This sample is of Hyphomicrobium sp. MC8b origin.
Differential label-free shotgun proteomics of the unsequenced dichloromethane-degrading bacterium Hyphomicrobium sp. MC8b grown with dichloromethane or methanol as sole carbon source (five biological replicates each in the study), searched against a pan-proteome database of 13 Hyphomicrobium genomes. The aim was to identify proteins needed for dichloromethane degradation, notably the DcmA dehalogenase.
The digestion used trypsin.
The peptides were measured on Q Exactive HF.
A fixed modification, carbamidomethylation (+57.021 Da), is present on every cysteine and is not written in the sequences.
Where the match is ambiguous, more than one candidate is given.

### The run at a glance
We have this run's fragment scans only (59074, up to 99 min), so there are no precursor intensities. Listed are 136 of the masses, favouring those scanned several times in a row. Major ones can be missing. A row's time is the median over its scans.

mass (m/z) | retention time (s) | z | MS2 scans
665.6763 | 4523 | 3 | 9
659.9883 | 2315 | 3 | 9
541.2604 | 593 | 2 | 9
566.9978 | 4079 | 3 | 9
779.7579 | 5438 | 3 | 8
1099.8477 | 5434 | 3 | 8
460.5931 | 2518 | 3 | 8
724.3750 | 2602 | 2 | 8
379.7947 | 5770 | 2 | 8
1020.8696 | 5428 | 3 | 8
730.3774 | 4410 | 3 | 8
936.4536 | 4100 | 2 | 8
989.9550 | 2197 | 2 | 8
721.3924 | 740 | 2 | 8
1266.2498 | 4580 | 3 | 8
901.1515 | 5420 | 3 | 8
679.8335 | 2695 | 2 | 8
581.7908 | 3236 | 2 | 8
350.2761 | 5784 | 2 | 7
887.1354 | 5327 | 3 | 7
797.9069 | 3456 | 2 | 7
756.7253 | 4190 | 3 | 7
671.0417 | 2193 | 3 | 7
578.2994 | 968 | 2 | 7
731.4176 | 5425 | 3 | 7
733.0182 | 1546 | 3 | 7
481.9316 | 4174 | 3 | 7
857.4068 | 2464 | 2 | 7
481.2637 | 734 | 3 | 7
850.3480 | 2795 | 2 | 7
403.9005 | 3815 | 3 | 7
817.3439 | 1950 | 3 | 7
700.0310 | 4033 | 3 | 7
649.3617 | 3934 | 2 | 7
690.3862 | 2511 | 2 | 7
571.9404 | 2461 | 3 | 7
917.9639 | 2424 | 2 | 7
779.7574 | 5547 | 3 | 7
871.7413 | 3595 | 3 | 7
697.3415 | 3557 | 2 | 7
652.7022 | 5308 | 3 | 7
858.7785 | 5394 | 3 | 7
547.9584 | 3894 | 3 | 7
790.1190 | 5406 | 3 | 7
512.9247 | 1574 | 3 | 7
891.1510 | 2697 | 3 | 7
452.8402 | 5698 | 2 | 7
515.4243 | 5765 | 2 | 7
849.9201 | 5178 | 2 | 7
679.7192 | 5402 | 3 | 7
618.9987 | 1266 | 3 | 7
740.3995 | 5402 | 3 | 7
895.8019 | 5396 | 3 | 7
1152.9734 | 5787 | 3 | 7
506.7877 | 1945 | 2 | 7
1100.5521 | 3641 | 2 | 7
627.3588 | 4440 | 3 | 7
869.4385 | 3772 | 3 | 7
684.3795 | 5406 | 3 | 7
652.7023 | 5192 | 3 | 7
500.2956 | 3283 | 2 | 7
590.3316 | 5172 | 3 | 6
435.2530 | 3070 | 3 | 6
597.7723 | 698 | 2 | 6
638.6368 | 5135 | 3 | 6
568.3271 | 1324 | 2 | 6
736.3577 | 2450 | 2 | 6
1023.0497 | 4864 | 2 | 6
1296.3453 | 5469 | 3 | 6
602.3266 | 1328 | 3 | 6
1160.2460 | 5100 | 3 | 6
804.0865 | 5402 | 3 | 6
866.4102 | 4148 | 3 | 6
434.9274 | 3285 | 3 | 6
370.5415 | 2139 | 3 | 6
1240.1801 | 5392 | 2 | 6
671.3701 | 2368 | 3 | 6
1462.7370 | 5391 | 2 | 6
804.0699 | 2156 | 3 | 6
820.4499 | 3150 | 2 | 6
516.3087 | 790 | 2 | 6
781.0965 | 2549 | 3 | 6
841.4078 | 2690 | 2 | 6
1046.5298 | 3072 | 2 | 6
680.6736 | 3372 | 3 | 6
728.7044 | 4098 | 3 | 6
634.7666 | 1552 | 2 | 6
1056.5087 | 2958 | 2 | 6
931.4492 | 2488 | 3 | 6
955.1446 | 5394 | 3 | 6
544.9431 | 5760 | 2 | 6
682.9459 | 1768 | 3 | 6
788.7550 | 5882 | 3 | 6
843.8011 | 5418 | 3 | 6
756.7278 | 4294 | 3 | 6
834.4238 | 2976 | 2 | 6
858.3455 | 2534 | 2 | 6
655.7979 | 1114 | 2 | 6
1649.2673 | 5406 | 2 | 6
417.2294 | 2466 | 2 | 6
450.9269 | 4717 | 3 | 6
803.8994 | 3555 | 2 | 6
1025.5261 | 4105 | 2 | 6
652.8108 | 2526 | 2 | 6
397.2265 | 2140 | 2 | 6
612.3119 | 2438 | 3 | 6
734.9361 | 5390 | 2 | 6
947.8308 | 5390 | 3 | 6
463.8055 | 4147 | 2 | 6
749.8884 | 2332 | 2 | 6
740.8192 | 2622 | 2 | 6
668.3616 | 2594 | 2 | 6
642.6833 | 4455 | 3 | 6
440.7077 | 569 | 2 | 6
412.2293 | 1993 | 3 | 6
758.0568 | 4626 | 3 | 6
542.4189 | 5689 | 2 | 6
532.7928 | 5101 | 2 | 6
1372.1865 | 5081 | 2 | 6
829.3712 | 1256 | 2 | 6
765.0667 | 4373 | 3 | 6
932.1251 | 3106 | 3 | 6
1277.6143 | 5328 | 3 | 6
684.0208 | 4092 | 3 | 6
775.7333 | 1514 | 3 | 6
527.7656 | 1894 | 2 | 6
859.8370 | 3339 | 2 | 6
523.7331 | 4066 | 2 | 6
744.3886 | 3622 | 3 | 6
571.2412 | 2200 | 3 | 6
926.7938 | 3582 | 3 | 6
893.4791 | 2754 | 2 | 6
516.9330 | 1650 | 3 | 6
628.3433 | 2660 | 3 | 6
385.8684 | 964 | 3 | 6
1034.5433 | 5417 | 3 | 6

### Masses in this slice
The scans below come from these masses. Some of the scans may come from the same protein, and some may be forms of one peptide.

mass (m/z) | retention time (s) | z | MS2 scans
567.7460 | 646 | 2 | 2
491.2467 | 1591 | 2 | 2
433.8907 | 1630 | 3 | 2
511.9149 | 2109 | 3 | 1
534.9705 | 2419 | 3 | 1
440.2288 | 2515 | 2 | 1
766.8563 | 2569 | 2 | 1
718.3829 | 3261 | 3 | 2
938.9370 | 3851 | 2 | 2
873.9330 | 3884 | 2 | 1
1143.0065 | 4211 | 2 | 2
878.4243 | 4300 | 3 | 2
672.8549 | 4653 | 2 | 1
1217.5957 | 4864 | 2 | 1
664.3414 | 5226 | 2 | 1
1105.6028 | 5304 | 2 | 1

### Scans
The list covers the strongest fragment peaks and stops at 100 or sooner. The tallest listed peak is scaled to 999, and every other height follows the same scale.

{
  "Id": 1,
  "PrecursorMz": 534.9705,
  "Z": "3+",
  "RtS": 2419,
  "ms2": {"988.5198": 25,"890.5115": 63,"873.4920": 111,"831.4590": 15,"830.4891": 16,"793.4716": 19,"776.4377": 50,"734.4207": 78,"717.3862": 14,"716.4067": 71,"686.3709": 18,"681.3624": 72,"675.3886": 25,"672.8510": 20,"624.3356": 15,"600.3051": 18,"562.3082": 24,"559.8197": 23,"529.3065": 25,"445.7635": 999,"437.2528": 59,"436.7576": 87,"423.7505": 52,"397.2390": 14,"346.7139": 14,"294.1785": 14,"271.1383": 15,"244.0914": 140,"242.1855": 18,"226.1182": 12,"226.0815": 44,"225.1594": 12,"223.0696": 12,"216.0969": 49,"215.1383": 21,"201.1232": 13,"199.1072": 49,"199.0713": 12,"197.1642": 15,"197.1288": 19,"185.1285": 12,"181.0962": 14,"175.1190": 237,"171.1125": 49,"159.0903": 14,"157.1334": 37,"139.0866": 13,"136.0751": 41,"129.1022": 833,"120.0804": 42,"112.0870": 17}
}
Proposed peptide: IKNEIDPTLTFRR (very high)
Protein: Succinate dehydrogenase iron-sulfur subunit (sdhB, N0BGM7, Hyphomicrobium denitrificans)
Peak labels: 112.09 R-NH3 immonium, 120.08 F immonium, 171.11 int PT-CO, 175.12 y1, 181.10 int PT-H2O, 197.13 int TL-H2O, 199.11 int PT, 215.14 int TL, 216.10 int NE-CO, 225.16 b2-NH3, 226.08 int NE-H2O, 242.19 b2, 244.09 int NE, 346.71 y5++, 397.24 y6++, 436.76 y7-H2O++, 437.25 y7-NH3++, 445.76 y7++, 559.82 y9++, 562.31 y4-NH3, 624.34 y10++, 672.85 y11-NH3++, 675.39 y5-NH3, 681.36 y11++, 716.41 int PTLTFR, 776.44 y6-NH3, 793.47 y6, 873.49 y7-NH3, 890.51 y7, 988.52 y8-NH3

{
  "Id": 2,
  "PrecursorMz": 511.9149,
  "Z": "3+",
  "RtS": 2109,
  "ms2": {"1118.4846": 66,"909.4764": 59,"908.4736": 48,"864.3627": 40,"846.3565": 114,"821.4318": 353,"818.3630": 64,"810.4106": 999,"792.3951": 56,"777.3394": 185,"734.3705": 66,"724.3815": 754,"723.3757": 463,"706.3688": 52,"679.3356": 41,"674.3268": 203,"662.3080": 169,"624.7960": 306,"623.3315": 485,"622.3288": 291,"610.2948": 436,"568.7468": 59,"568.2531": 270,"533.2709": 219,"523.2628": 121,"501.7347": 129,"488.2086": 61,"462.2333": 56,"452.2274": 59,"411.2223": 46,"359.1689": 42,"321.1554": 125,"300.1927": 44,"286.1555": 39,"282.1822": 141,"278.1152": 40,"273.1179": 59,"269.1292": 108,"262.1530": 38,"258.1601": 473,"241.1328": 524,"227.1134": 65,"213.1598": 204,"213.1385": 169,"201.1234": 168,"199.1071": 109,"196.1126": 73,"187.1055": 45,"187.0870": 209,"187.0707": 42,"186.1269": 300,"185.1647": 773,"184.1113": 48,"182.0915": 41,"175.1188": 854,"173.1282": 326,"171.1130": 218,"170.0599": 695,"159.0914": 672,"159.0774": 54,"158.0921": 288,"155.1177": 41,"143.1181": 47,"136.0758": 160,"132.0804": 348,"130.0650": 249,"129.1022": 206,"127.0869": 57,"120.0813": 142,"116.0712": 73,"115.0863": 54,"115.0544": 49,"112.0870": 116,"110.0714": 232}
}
Proposed peptide: WVIDSRDEATGER (very high)
Protein: Succinate dehydrogenase iron-sulfur subunit (sdhB, N0BGM7, Hyphomicrobium denitrificans)
Peak labels: 112.09 R-NH3 immonium, 158.09 y1-NH3, 159.09 W immonium, 175.12 y1, 258.16 a2, 286.16 b2, 359.17 int DSR, 462.23 y4, 488.21 int SRDE, 501.73 y9-H2O++, 533.27 y5, 568.25 y10++, 624.80 y11++, 662.31 y6, 674.33 y12++, 777.34 y7, 1118.48 y10-NH3

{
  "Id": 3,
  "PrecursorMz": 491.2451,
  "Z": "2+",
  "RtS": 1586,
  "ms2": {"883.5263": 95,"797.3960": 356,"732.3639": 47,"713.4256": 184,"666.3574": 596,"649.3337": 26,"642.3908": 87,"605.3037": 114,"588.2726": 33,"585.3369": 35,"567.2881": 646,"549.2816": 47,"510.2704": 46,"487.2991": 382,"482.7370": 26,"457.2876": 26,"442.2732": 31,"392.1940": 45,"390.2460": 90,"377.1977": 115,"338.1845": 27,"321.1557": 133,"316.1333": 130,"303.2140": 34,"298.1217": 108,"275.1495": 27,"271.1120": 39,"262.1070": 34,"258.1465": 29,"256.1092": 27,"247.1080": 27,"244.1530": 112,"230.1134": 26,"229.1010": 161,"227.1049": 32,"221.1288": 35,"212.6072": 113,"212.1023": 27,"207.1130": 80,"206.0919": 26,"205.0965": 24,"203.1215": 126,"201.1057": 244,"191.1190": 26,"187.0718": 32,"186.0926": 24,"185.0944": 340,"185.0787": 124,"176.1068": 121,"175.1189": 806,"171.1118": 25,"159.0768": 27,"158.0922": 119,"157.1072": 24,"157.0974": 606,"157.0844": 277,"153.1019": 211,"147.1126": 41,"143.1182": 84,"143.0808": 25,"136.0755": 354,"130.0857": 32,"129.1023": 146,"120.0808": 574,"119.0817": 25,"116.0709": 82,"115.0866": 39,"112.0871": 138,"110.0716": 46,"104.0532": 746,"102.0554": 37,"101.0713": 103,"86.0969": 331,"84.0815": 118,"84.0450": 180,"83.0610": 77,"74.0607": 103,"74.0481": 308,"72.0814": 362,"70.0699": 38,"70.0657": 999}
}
Proposed peptide: SPMVGTAYR (very high)
Protein: Biotin carboxyl carrier protein of acetyl-CoA carboxylase (HYPDE_27673, N0B159, Hyphomicrobium denitrificans)
Peak labels: 70.07 P immonium, 72.08 V immonium, 74.06 T immonium, 104.05 M immonium, 112.09 R-NH3 immonium, 136.08 Y immonium, 157.10 a2, 157.11 y1-H2O, 158.09 y1-NH3, 159.08 int GT, 175.12 y1, 185.09 b2, 201.11 int PM-CO, 212.10 int GTA-H2O, 229.10 int PM, 230.11 int GTA, 258.15 int VGT, 298.12 b3-H2O, 316.13 b3, 321.16 y2-NH3, 338.18 y2, 392.19 y3-NH3, 482.74 parent-NH3++, 510.27 y4, 549.28 y5-H2O, 567.29 y5, 649.33 y6-NH3, 666.36 y6, 797.40 y7

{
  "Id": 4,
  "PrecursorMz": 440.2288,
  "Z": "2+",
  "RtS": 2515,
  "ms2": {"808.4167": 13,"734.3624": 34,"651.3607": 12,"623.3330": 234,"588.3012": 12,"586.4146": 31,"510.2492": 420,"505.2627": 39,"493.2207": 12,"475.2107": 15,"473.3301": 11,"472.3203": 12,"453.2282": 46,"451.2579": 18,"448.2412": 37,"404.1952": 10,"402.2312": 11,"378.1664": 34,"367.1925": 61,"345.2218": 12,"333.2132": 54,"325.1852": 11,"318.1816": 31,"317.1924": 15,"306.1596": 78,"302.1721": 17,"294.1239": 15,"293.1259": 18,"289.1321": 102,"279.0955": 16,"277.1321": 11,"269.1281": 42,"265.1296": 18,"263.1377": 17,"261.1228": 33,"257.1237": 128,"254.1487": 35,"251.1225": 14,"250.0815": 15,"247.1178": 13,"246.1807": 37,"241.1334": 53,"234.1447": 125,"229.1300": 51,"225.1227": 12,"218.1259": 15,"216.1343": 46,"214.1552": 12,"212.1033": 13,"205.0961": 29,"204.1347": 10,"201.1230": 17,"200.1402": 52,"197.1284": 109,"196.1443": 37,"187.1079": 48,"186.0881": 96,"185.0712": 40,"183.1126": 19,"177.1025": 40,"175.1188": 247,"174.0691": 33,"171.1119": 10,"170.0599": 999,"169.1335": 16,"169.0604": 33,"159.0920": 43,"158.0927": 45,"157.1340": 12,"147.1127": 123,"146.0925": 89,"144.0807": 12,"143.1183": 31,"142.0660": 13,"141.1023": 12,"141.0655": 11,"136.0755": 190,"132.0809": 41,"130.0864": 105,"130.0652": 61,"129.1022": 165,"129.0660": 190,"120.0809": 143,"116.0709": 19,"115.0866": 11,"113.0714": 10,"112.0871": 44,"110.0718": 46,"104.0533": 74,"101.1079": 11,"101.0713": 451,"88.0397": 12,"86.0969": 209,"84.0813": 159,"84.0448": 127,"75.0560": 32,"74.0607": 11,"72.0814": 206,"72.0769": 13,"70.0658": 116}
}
Proposed peptide: AGQLGFMR (very high)
Protein: 3-oxoacyl-[acyl-carrier protein] reductase (SAMN04488557_2565, A0A1I7NL17, Hyphomicrobium facile)
Peak labels: 84.04 Q-NH3 immonium, 86.10 L/I immonium, 101.07 a2, 104.05 M immonium, 112.09 R-NH3 immonium, 120.08 F immonium, 129.07 b2, 158.09 y1-NH3, 175.12 y1, 229.13 a3, 247.12 y4-NH3++, 257.12 b3, 289.13 y2-NH3, 306.16 y2, 318.18 int LGF, 453.23 y3, 493.22 y4-NH3, 510.25 y4, 623.33 y5, 734.36 y6-NH3, 808.42 y7

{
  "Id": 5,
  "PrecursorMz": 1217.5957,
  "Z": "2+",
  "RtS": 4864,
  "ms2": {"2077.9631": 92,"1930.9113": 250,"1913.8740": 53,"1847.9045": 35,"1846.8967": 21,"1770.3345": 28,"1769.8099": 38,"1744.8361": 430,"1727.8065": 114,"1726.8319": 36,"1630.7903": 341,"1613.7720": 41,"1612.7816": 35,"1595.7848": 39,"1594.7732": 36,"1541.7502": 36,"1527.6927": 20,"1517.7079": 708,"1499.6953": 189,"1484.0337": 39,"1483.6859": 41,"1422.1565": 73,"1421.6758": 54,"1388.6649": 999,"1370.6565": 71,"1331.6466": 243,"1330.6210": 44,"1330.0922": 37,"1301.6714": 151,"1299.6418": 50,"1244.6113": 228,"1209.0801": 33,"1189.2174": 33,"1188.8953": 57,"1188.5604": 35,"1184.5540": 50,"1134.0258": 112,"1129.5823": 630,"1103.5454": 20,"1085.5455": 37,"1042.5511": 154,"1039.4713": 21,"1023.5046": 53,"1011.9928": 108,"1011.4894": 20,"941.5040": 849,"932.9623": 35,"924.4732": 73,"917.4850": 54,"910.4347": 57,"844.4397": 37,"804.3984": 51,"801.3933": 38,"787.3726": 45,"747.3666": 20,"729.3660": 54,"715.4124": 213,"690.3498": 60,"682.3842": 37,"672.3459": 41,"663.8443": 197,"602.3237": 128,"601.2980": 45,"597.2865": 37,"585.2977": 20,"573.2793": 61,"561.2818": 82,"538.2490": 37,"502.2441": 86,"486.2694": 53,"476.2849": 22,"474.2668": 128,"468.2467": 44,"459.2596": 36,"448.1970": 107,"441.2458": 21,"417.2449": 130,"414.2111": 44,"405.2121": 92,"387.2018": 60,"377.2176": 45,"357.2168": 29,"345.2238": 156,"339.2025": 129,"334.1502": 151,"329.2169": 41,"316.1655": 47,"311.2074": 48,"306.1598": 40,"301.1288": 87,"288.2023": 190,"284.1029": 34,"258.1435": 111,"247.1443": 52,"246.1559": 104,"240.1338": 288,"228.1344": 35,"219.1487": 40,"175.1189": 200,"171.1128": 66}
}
Proposed peptide: VASVFWNLEGSDSTPELQEVAR (very high)
Protein: Peptidyl-dipeptidase Dcp (HYPDE_39613, N0BGP4, Hyphomicrobium denitrificans)
Peak labels: 171.11 b2, 175.12 y1, 219.15 int VF-CO, 228.13 int NL, 240.13 b3-H2O, 246.16 y2, 247.14 int VF, 258.14 b3, 301.13 int WN, 329.22 a4, 339.20 b4-H2O, 345.22 y3, 357.22 b4, 405.21 int ASVF, 414.21 int WNL, 448.20 int FWN, 468.25 int PELQ, 474.27 y4, 486.27 b5-H2O, 561.28 int FWNL, 585.30 y5-NH3, 597.29 int PELQE, 602.32 y5, 672.35 b6-H2O, 715.41 y6, 787.37 b7-NH3, 804.40 b7, 917.49 b8, 924.47 y8-NH3, 941.50 y8, 1042.55 y9, 1085.55 b10-H2O, 1103.55 b10, 1129.58 y10, 1209.08 parent-NH3++, 1244.61 y11, 1331.65 y12, 1370.66 y13-H2O, 1388.66 y13, 1499.70 y14-H2O, 1517.71 y14, 1612.78 y15-H2O, 1613.77 y15-NH3, 1630.79 y15, 1726.83 y16-H2O, 1727.81 y16-NH3, 1744.84 y16, 1913.87 y17-NH3, 1930.91 y17, 2077.96 y18

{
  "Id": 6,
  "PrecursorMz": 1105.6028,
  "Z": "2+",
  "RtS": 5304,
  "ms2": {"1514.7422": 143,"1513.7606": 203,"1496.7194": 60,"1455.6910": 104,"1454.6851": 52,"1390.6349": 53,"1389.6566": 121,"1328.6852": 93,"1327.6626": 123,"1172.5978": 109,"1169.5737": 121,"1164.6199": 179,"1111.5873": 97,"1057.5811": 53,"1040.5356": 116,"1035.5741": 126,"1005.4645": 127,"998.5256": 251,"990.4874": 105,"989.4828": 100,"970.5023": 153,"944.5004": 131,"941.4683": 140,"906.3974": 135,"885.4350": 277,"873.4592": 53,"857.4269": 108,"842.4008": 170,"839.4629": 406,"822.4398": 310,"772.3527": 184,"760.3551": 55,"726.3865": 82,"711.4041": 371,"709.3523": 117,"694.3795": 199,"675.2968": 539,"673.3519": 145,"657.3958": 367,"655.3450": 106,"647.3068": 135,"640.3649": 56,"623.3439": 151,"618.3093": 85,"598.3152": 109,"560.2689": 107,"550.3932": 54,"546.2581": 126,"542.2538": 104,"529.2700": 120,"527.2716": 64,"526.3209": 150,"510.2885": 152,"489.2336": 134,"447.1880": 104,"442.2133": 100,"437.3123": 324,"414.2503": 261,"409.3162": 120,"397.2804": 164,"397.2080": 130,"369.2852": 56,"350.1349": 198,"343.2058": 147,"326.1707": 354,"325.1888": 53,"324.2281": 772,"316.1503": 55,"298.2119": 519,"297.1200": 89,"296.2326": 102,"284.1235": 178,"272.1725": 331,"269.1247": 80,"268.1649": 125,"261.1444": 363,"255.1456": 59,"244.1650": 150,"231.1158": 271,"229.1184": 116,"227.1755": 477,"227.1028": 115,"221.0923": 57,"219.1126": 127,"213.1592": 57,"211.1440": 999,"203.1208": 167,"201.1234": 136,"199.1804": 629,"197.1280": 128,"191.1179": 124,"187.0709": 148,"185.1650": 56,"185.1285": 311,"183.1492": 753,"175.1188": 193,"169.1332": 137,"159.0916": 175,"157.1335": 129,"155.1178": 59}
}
Proposed peptide: AILVENAQPVEYGEPLIIIE (very high)
Protein: Biotin carboxyl carrier protein of acetyl-CoA carboxylase (HYPDE_27673, N0B159, Hyphomicrobium denitrificans)
Peak labels: 157.13 a2, 185.13 b2, 261.14 y2, 284.12 int GEP, 298.21 b3, 324.23 int PLI, 325.19 int QPV, 326.17 int PVE, 350.13 int EYG, 369.29 a4, 397.21 int GEPL, 397.28 b4, 437.31 int PLII, 447.19 int YGEP, 489.23 int PVEY, 526.32 b5, 546.26 int PVEYG, 550.39 int PLIII, 623.34 b6-NH3, 640.36 b6, 675.30 int PVEYGE, 694.38 b7-NH3, 711.40 b7, 822.44 b8-NH3, 839.46 b8, 1035.57 b10, 1164.62 b11, 1496.72 b14-NH3, 1513.76 b14

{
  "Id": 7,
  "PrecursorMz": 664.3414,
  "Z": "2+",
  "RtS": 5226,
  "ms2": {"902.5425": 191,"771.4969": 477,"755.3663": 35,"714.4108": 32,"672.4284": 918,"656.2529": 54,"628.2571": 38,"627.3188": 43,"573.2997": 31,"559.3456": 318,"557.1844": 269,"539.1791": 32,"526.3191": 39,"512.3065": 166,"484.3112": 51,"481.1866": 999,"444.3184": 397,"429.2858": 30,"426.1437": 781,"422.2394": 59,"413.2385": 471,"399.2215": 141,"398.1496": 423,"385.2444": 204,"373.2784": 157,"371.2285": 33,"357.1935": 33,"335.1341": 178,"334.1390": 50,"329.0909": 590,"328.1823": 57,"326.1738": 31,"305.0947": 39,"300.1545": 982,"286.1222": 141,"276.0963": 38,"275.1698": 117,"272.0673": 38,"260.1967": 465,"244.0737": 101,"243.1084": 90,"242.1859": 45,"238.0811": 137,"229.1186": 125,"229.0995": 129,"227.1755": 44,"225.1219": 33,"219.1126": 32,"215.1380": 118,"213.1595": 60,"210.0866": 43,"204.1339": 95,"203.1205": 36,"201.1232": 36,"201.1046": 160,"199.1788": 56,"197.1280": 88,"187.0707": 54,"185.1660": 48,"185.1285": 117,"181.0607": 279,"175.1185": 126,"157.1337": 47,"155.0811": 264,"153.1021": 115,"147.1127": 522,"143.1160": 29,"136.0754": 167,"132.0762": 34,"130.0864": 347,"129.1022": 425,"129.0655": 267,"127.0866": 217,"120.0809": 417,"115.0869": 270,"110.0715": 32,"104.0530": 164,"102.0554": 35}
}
Proposed peptide: (pyro)-QCGPMVLDALIK (very high)
Protein: Succinate dehydrogenase iron-sulfur subunit (sdhB, N0BGM7, Hyphomicrobium denitrificans)
Peak labels: 104.05 M immonium, 129.10 y1-H2O, 130.09 y1-NH3, 147.11 y1, 242.19 y2-H2O, 244.07 a2, 260.20 y2, 272.07 b2, 286.12 int GPM, 300.15 int LDA, 329.09 b3, 373.28 y3, 398.15 a4, 399.22 int VLDA, 413.24 int LDAL, 426.14 b4, 444.32 y4, 539.18 b5-H2O, 557.18 b5, 559.35 y5, 627.32 int PMVLDA, 628.26 a6, 656.25 b6, 672.43 y6, 771.50 y7, 902.54 y8

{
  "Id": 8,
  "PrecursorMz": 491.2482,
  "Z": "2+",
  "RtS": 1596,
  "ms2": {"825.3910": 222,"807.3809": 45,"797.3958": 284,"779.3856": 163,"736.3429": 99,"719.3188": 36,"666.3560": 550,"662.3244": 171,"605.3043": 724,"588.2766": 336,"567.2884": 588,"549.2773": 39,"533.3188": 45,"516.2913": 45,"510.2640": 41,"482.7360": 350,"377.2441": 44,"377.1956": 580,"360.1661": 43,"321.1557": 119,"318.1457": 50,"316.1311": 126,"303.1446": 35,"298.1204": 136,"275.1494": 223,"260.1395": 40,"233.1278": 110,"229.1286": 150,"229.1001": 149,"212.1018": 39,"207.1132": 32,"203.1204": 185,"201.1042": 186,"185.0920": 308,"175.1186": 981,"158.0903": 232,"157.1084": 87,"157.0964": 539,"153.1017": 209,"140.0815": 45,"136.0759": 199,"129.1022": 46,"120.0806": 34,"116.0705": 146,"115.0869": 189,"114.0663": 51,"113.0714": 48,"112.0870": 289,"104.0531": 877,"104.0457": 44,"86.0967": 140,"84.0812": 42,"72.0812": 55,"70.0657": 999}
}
The same precursor as scan 3 and at about the same time. The peaks in common include that scan's b2, b3, y1, y4, y5, y6 and y7.
Proposed peptide: SPMVGTAYR (high)
Protein: Biotin carboxyl carrier protein of acetyl-CoA carboxylase (HYPDE_27673, N0B159, Hyphomicrobium denitrificans)
Peak labels: 70.07 P immonium, 72.08 V immonium, 104.05 M immonium, 112.09 R-NH3 immonium, 136.08 Y immonium, 157.10 a2, 157.11 y1-H2O, 158.09 y1-NH3, 175.12 y1, 185.09 b2, 201.10 int PM-CO, 229.10 int PM, 298.12 b3-H2O, 316.13 b3, 321.16 y2-NH3, 482.74 parent-NH3++, 510.26 y4, 549.28 y5-H2O, 567.29 y5, 666.36 y6, 779.39 y7-H2O, 797.40 y7

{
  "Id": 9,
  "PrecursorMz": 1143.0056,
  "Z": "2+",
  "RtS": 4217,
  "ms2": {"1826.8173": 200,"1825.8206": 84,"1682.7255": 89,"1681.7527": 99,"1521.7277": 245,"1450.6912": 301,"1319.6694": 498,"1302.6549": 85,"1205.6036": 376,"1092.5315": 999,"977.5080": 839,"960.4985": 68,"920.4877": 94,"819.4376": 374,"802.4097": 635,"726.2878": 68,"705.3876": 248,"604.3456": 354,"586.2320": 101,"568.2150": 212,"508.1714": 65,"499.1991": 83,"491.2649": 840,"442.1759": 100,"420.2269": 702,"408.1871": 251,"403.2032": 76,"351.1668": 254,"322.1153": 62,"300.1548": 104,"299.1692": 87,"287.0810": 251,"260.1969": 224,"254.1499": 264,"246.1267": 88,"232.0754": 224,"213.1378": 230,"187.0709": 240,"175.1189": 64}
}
Proposed peptide: EGICGSCAMNIDGTNTLACLK (very high)
Protein: Succinate dehydrogenase iron-sulfur subunit (sdhB, N0BGM7, Hyphomicrobium denitrificans)
Peak labels: 187.07 b2, 232.08 int CA, 260.20 y2, 300.15 b3, 403.20 y3-NH3, 420.23 y3, 442.18 b4-H2O, 491.26 y4, 499.20 b5-H2O, 586.23 b6-H2O, 604.35 y5, 705.39 y6, 802.41 y7-NH3, 819.44 y7, 920.49 y8, 977.51 y9, 1092.53 y10, 1205.60 y11, 1302.65 y12-NH3, 1319.67 y12, 1450.69 y13, 1521.73 y14, 1681.75 y15, 1825.82 y17

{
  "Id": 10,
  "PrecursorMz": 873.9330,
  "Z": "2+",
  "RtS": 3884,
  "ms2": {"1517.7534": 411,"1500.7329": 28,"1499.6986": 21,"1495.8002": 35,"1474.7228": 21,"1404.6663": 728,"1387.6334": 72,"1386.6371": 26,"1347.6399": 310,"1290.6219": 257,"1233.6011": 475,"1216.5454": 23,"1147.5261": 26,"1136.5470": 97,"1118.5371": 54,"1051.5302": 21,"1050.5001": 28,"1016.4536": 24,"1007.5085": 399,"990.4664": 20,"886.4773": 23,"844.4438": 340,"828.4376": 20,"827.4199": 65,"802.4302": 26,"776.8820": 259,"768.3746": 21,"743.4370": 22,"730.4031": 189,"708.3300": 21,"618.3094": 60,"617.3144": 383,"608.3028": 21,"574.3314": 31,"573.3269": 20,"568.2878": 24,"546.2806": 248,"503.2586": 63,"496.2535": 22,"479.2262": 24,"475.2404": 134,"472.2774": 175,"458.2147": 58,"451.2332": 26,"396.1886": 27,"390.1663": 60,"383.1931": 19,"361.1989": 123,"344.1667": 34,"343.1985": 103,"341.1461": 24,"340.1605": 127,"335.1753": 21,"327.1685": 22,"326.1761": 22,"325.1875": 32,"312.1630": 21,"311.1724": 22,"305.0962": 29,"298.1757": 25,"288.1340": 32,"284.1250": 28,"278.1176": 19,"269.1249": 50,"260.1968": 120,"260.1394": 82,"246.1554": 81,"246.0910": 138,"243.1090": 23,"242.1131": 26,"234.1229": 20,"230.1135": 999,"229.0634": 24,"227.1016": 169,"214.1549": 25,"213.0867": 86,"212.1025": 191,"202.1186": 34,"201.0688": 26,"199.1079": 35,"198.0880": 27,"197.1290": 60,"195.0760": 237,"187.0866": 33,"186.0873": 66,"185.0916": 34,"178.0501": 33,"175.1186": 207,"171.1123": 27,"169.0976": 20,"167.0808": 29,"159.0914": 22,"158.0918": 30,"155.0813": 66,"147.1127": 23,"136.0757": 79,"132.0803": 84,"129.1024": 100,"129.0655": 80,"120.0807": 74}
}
Proposed peptide: TQLGGGPEYNLAANWR (very high)
Protein: Peptidase C51 domain-containing protein (HYPDE_39853, N0B7M2, Hyphomicrobium denitrificans)
Peak labels: 136.08 Y immonium, 155.08 int GP, 158.09 y1-NH3, 159.09 W immonium, 171.11 int LG, 175.12 y1, 186.09 int AN, 199.11 int PE-CO, 202.12 a2, 212.10 b2-H2O, 213.09 b2-NH3, 227.10 int PE, 230.11 b2, 269.12 int GGGP, 284.13 int GPE, 325.19 b3-H2O, 326.18 b3-NH3, 341.15 int GGPE, 343.20 b3, 344.17 y2-NH3, 361.20 y2, 383.19 b4-NH3, 390.17 int PEY, 458.21 y3-NH3, 475.24 y3, 496.25 b6-H2O, 546.28 y4, 608.30 y10-H2O++, 617.31 y5, 730.40 y6, 827.42 y7-NH3, 844.44 y7, 990.47 y8-NH3, 1007.51 y8, 1118.54 y9-H2O, 1136.55 y9, 1233.60 y10, 1290.62 y11, 1347.64 y12, 1387.63 y13-NH3, 1404.67 y13, 1500.73 y14-NH3, 1517.75 y14

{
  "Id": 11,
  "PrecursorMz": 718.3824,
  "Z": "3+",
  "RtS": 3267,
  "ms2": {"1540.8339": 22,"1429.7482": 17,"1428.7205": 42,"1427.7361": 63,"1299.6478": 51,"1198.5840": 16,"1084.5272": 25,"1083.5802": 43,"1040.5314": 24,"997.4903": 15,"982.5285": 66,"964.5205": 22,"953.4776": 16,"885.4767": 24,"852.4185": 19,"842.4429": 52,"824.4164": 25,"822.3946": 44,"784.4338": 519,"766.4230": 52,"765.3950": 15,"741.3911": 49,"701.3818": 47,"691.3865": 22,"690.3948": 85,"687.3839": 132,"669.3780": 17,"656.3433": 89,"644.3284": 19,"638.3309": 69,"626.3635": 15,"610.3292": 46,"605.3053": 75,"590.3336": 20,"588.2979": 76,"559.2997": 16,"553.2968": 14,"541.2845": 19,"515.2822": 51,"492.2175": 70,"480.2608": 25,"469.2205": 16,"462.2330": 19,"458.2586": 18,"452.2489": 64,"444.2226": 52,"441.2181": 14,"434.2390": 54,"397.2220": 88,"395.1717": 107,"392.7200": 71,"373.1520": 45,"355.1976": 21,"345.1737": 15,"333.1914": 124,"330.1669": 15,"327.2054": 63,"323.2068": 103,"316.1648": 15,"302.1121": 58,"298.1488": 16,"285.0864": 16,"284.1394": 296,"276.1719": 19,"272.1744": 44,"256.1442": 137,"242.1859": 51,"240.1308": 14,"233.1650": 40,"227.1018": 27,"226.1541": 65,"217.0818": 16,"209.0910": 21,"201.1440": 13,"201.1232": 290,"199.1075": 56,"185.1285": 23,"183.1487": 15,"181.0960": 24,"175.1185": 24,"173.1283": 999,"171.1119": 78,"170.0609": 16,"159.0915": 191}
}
Proposed peptide: SIEPWLKTDTPTPPKEWK (very high)
Protein: Succinate dehydrogenase iron-sulfur subunit (sdhB, N0BGM7, Hyphomicrobium denitrificans)
Peak labels: 159.09 W immonium, 171.11 int TP-CO, 173.13 a2, 181.10 int TP-H2O, 199.11 int TP, 201.12 b2, 209.09 int EP-H2O, 217.08 int TD, 226.15 int PK, 227.10 int EP, 242.19 int LK, 256.14 int PW-CO, 284.14 int PW, 316.16 y2-NH3, 323.21 int PPK, 330.17 b3, 333.19 y2, 345.17 int KTD, 355.20 int PKE, 392.72 y6++, 397.22 int PWL, 434.24 y7-H2O++, 444.22 y3-H2O, 452.25 int PPKE, 458.26 int LKTD, 462.23 y3, 590.33 y4, 626.36 int PWLKT, 638.33 int PPKEW, 669.38 y5-H2O, 687.38 y5, 741.39 int PWLKTD, 766.42 y6-H2O, 784.43 y6, 885.48 y7, 964.52 y8-H2O, 982.53 y8, 1083.58 y9, 1299.65 y11, 1427.74 y12, 1540.83 y13

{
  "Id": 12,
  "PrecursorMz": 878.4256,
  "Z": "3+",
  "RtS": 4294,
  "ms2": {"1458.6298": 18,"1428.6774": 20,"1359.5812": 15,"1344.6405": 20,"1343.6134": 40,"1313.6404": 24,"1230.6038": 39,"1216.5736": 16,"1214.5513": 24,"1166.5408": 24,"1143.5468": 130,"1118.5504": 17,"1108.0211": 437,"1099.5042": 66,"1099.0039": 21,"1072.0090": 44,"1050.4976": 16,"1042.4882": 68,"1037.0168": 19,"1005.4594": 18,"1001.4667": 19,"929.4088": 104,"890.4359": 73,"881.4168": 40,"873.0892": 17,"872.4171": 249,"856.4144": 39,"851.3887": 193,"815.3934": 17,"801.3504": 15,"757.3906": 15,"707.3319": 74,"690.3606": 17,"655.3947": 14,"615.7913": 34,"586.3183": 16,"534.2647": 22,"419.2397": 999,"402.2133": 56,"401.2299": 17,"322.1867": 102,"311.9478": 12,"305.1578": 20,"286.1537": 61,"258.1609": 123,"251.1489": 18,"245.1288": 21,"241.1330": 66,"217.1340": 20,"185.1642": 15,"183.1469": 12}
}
Proposed peptide: WVIDSRDEATGERLDNLEDPFR (very high)
Protein: Succinate dehydrogenase iron-sulfur subunit (sdhB, N0BGM7, Hyphomicrobium denitrificans)
Peak labels: 217.13 int PF-CO, 245.13 int PF, 258.16 a2, 286.15 b2, 305.16 y2-NH3, 322.19 y2, 401.23 y3-H2O, 402.21 y3-NH3, 419.24 y3, 534.26 y4, 615.79 b11++, 757.39 b6, 872.42 b7, 881.42 y15++, 890.44 y7, 1001.47 b8, 1005.46 y8, 1050.50 b18++, 1099.00 b19-H2O++, 1099.50 b19-NH3++, 1108.02 b19++, 1118.55 y9

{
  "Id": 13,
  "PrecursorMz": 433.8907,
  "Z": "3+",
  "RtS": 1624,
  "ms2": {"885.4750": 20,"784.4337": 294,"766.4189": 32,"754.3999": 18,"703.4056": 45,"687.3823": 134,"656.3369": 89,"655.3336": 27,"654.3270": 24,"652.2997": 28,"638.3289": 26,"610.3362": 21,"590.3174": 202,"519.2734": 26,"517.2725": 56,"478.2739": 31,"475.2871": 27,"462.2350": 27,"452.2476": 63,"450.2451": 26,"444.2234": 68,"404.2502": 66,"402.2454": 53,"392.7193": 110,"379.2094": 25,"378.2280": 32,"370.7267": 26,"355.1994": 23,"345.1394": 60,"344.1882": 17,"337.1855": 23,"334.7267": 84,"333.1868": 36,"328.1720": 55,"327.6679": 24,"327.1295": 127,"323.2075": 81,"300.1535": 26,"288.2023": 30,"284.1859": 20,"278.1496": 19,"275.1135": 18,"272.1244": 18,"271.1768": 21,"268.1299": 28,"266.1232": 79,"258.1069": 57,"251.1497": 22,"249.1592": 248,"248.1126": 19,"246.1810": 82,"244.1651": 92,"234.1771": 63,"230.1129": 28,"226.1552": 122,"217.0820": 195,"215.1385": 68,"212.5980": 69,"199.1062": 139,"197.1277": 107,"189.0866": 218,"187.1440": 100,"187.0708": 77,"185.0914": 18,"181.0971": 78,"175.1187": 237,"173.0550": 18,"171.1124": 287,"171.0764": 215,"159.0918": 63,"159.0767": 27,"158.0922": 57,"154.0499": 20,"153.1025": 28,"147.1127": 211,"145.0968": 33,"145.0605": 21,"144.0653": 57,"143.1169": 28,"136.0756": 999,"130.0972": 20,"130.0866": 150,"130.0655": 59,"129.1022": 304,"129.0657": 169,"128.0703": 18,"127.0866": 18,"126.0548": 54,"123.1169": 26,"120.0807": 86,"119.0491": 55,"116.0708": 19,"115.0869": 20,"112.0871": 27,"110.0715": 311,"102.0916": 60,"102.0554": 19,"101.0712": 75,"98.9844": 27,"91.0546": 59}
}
Relative to scan 11, this peptide measures about 853.48 Da lighter. The peaks in common include scan 11's y2, y3, y5, y6, y6++ and y7.
Proposed peptide: TDTPTPPKEWK (very high)
Protein: Succinate dehydrogenase iron-sulfur subunit (sdhB, N0BGM7, Hyphomicrobium denitrificans)
Peak labels: 102.06 E immonium, 129.10 y1-H2O, 130.09 y1-NH3, 147.11 y1, 159.09 W immonium, 189.09 a2, 217.08 b2, 333.19 y2, 344.19 y5++, 392.72 y6++, 444.22 y3-H2O, 462.24 y3, 687.38 y5, 766.42 y6-H2O, 784.43 y6, 885.48 y7

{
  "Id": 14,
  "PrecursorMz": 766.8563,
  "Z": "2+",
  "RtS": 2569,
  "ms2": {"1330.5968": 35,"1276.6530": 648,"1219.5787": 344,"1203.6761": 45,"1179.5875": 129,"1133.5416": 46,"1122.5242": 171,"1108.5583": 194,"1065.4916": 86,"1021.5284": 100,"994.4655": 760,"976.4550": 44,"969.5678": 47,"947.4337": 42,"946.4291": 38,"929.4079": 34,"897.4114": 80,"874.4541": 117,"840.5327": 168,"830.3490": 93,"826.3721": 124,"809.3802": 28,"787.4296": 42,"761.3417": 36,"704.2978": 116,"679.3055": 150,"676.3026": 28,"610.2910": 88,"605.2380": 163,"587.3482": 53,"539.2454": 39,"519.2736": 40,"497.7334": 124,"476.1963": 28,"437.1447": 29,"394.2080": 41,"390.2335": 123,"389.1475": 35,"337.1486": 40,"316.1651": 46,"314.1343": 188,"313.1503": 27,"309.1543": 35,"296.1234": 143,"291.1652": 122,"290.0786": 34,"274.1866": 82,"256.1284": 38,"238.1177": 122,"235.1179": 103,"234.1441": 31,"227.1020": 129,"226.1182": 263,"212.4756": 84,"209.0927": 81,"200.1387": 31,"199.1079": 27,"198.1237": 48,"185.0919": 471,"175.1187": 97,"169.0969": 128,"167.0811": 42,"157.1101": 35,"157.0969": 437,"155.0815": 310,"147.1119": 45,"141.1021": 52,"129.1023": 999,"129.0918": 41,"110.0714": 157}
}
Proposed peptide: SPEPGAPAFCEVGSK (very high)
Protein: Biotin carboxyl carrier protein of acetyl-CoA carboxylase (HYPDE_27673, N0B159, Hyphomicrobium denitrificans)
Peak labels: 129.10 y1-H2O, 141.10 int AP-CO, 147.11 y1, 155.08 int PG, 157.10 a2, 167.08 b2-H2O, 169.10 int AP, 185.09 b2, 199.11 int PE-CO, 209.09 int PE-H2O, 226.12 int PGA, 227.10 int PE, 234.14 y2, 290.08 int CE, 291.17 y3, 296.12 b3-H2O, 314.13 b3, 316.17 int PAF, 389.15 int CEV, 390.23 y4, 394.21 int PGAPA, 437.14 int FCE, 476.20 int PAFC, 497.73 y9++, 519.27 y5, 539.25 b6, 605.24 int PAFCE, 610.29 y12++, 679.31 y6, 826.37 y7, 897.41 y8, 976.46 y9-H2O, 994.47 y9, 1065.49 y10, 1122.52 y11, 1219.58 y12, 1330.60 y13-H2O

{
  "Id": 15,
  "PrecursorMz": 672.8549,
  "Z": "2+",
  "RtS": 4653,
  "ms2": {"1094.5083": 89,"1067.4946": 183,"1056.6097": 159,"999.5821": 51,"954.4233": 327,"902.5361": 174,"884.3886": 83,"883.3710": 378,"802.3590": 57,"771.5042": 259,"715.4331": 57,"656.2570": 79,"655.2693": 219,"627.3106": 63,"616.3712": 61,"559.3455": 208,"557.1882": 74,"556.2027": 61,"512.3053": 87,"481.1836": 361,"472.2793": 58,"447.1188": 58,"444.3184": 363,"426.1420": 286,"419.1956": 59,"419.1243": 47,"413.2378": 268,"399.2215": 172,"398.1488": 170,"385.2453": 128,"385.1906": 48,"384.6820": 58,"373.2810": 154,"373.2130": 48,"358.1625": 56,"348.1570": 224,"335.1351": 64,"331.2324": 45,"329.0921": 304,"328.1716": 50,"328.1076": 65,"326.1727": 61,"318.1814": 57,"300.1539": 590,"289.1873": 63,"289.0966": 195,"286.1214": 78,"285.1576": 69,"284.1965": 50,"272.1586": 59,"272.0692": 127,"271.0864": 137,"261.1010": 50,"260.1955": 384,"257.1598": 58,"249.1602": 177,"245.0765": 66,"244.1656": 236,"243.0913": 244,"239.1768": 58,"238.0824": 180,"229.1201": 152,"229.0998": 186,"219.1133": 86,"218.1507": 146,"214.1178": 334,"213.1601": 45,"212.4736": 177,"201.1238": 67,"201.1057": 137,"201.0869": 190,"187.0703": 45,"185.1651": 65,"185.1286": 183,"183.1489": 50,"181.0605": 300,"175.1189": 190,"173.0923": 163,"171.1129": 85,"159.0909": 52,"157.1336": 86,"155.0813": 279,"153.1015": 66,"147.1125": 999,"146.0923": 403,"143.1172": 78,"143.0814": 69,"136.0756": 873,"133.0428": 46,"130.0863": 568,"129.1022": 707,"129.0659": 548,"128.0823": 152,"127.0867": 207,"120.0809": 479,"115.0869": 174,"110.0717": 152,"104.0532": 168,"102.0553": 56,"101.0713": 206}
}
Relative to scan 7, the neutral mass is about 17.03 Da heavier. The peaks in common include scan 7's y1, y2, y3, y4, y5, y7 and y8. Shifted by that mass: scan 7's b2 to 289.10.
Proposed peptide: QCGPMVLDALIK (very high)
Protein: Succinate dehydrogenase iron-sulfur subunit (sdhB, N0BGM7, Hyphomicrobium denitrificans)
Peak labels: 101.07 a1, 104.05 M immonium, 129.10 y1-H2O, 130.09 y1-NH3, 133.04 C(cam) immonium, 147.11 y1, 260.20 y2, 261.10 a2, 271.09 b2-H2O, 272.07 b2-NH3, 286.12 int GPM, 289.10 b2, 300.15 int LDA, 328.11 b3-H2O, 329.09 b3-NH3, 373.28 y3, 385.19 int GPMV, 399.22 int VLDA, 413.24 int LDAL, 426.14 b4-NH3, 444.32 y4, 556.20 b5-H2O, 557.19 b5-NH3, 559.35 y5, 655.27 b6-H2O, 656.26 b6-NH3, 771.50 y7, 883.37 b8-H2O, 902.54 y8, 954.42 b9-H2O, 999.58 y9, 1056.61 y10, 1067.49 b10-H2O

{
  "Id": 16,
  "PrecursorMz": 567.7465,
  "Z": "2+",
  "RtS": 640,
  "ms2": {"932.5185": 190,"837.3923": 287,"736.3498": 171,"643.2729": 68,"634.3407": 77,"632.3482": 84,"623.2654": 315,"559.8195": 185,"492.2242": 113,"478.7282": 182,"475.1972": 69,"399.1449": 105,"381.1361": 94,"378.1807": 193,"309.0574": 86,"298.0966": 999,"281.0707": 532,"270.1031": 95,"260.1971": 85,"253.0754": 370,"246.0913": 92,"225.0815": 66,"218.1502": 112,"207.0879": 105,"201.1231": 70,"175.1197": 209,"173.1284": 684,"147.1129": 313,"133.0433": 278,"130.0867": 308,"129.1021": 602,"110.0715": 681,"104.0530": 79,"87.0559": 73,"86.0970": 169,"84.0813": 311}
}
Proposed peptide: CHTIMNCAK (very high)
Protein: Succinate dehydrogenase iron-sulfur subunit (sdhB, N0BGM7, Hyphomicrobium denitrificans)
Peak labels: 84.08 K-NH3 immonium, 86.10 L/I immonium, 87.06 N immonium, 104.05 M immonium, 110.07 H immonium, 129.10 y1-H2O, 130.09 y1-NH3, 133.04 a1, 147.11 y1, 201.12 y2-NH3, 218.15 y2, 246.09 int MN, 270.10 a2, 298.10 b2, 378.18 y3, 381.14 b3-H2O, 399.14 b3, 475.20 y4-NH3, 478.73 y8-H2O++, 492.22 y4, 623.27 y5, 643.27 b5, 736.35 y6, 837.39 y7

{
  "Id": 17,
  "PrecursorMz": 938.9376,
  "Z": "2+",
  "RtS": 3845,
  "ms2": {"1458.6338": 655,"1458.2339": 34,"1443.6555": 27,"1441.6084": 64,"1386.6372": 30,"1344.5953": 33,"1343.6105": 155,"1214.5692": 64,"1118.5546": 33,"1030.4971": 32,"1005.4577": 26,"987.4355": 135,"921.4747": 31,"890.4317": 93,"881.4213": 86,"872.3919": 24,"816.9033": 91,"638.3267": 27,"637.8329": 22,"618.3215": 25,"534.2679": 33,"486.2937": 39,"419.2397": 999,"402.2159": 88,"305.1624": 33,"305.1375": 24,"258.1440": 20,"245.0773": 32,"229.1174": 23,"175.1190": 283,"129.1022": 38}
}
Against scan 12, this peptide measures about 756.39 Da lighter. The peaks in common include scan 12's y3, y4, y7, y8, y9 and y15++. Shifted by that mass: scan 12's b8 to 245.08 (b2 here).
Proposed peptide: DEATGERLDNLEDPFR (very high)
Protein: Succinate dehydrogenase iron-sulfur subunit (sdhB, N0BGM7, Hyphomicrobium denitrificans)
Peak labels: 175.12 y1, 229.12 int LD, 245.08 b2, 305.16 y2-NH3, 402.22 y3-NH3, 419.24 y3, 534.27 y4, 637.83 y10++, 816.90 y14++, 881.42 y15++, 890.43 y7, 987.44 b9, 1005.46 y8, 1118.55 y9, 1214.57 b11, 1343.61 b12, 1441.61 b13-NH3, 1458.63 b13

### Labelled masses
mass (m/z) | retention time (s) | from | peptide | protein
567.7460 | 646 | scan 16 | CHTIMNCAK | sdhB
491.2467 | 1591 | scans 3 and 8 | SPMVGTAYR | Biotin carboxyl carrier protein of acetyl-CoA carboxylase (N0B159)
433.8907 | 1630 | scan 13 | TDTPTPPKEWK | sdhB
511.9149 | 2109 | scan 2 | WVIDSRDEATGER | sdhB
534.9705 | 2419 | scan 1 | IKNEIDPTLTFRR | sdhB
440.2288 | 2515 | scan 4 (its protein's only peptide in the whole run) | AGQLGFMR | 3-oxoacyl-[acyl-carrier protein] reductase (A0A1I7NL17) (rests on one peptide)
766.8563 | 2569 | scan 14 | SPEPGAPAFCEVGSK | Biotin carboxyl carrier protein of acetyl-CoA carboxylase (N0B159)
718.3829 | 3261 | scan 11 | SIEPWLKTDTPTPPKEWK | sdhB
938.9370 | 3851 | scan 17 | DEATGERLDNLEDPFR | sdhB
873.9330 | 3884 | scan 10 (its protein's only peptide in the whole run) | TQLGGGPEYNLAANWR | Peptidase C51 domain-containing protein (N0B7M2) (rests on one peptide)
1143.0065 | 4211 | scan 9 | EGICGSCAMNIDGTNTLACLK | sdhB
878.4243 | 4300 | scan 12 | WVIDSRDEATGERLDNLEDPFR | sdhB
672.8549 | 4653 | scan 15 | QCGPMVLDALIK | sdhB
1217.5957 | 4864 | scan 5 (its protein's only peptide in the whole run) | VASVFWNLEGSDSTPELQEVAR | Peptidyl-dipeptidase Dcp (N0BGP4) (rests on one peptide)
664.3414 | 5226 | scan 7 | (pyro)-QCGPMVLDALIK | sdhB
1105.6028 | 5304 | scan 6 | AILVENAQPVEYGEPLIIIE | Biotin carboxyl carrier protein of acetyl-CoA carboxylase (N0B159)

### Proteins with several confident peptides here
- Scans 1, 2, 7, 9, 11, 12, 13, 15, 16 and 17: 9 peptides of Succinate dehydrogenase iron-sulfur subunit (sdhB, N0BGM7, Hyphomicrobium denitrificans). These scans cover residues 54-78, 82-102, 138-155, 202-223 and 227-235 of its 259 residues.
- Scans 3, 6, 8 and 14: 3 peptides of Biotin carboxyl carrier protein of acetyl-CoA carboxylase (HYPDE_27673, N0B159, Hyphomicrobium denitrificans). These scans cover residues 92-115 and 144-163 of its 163 residues.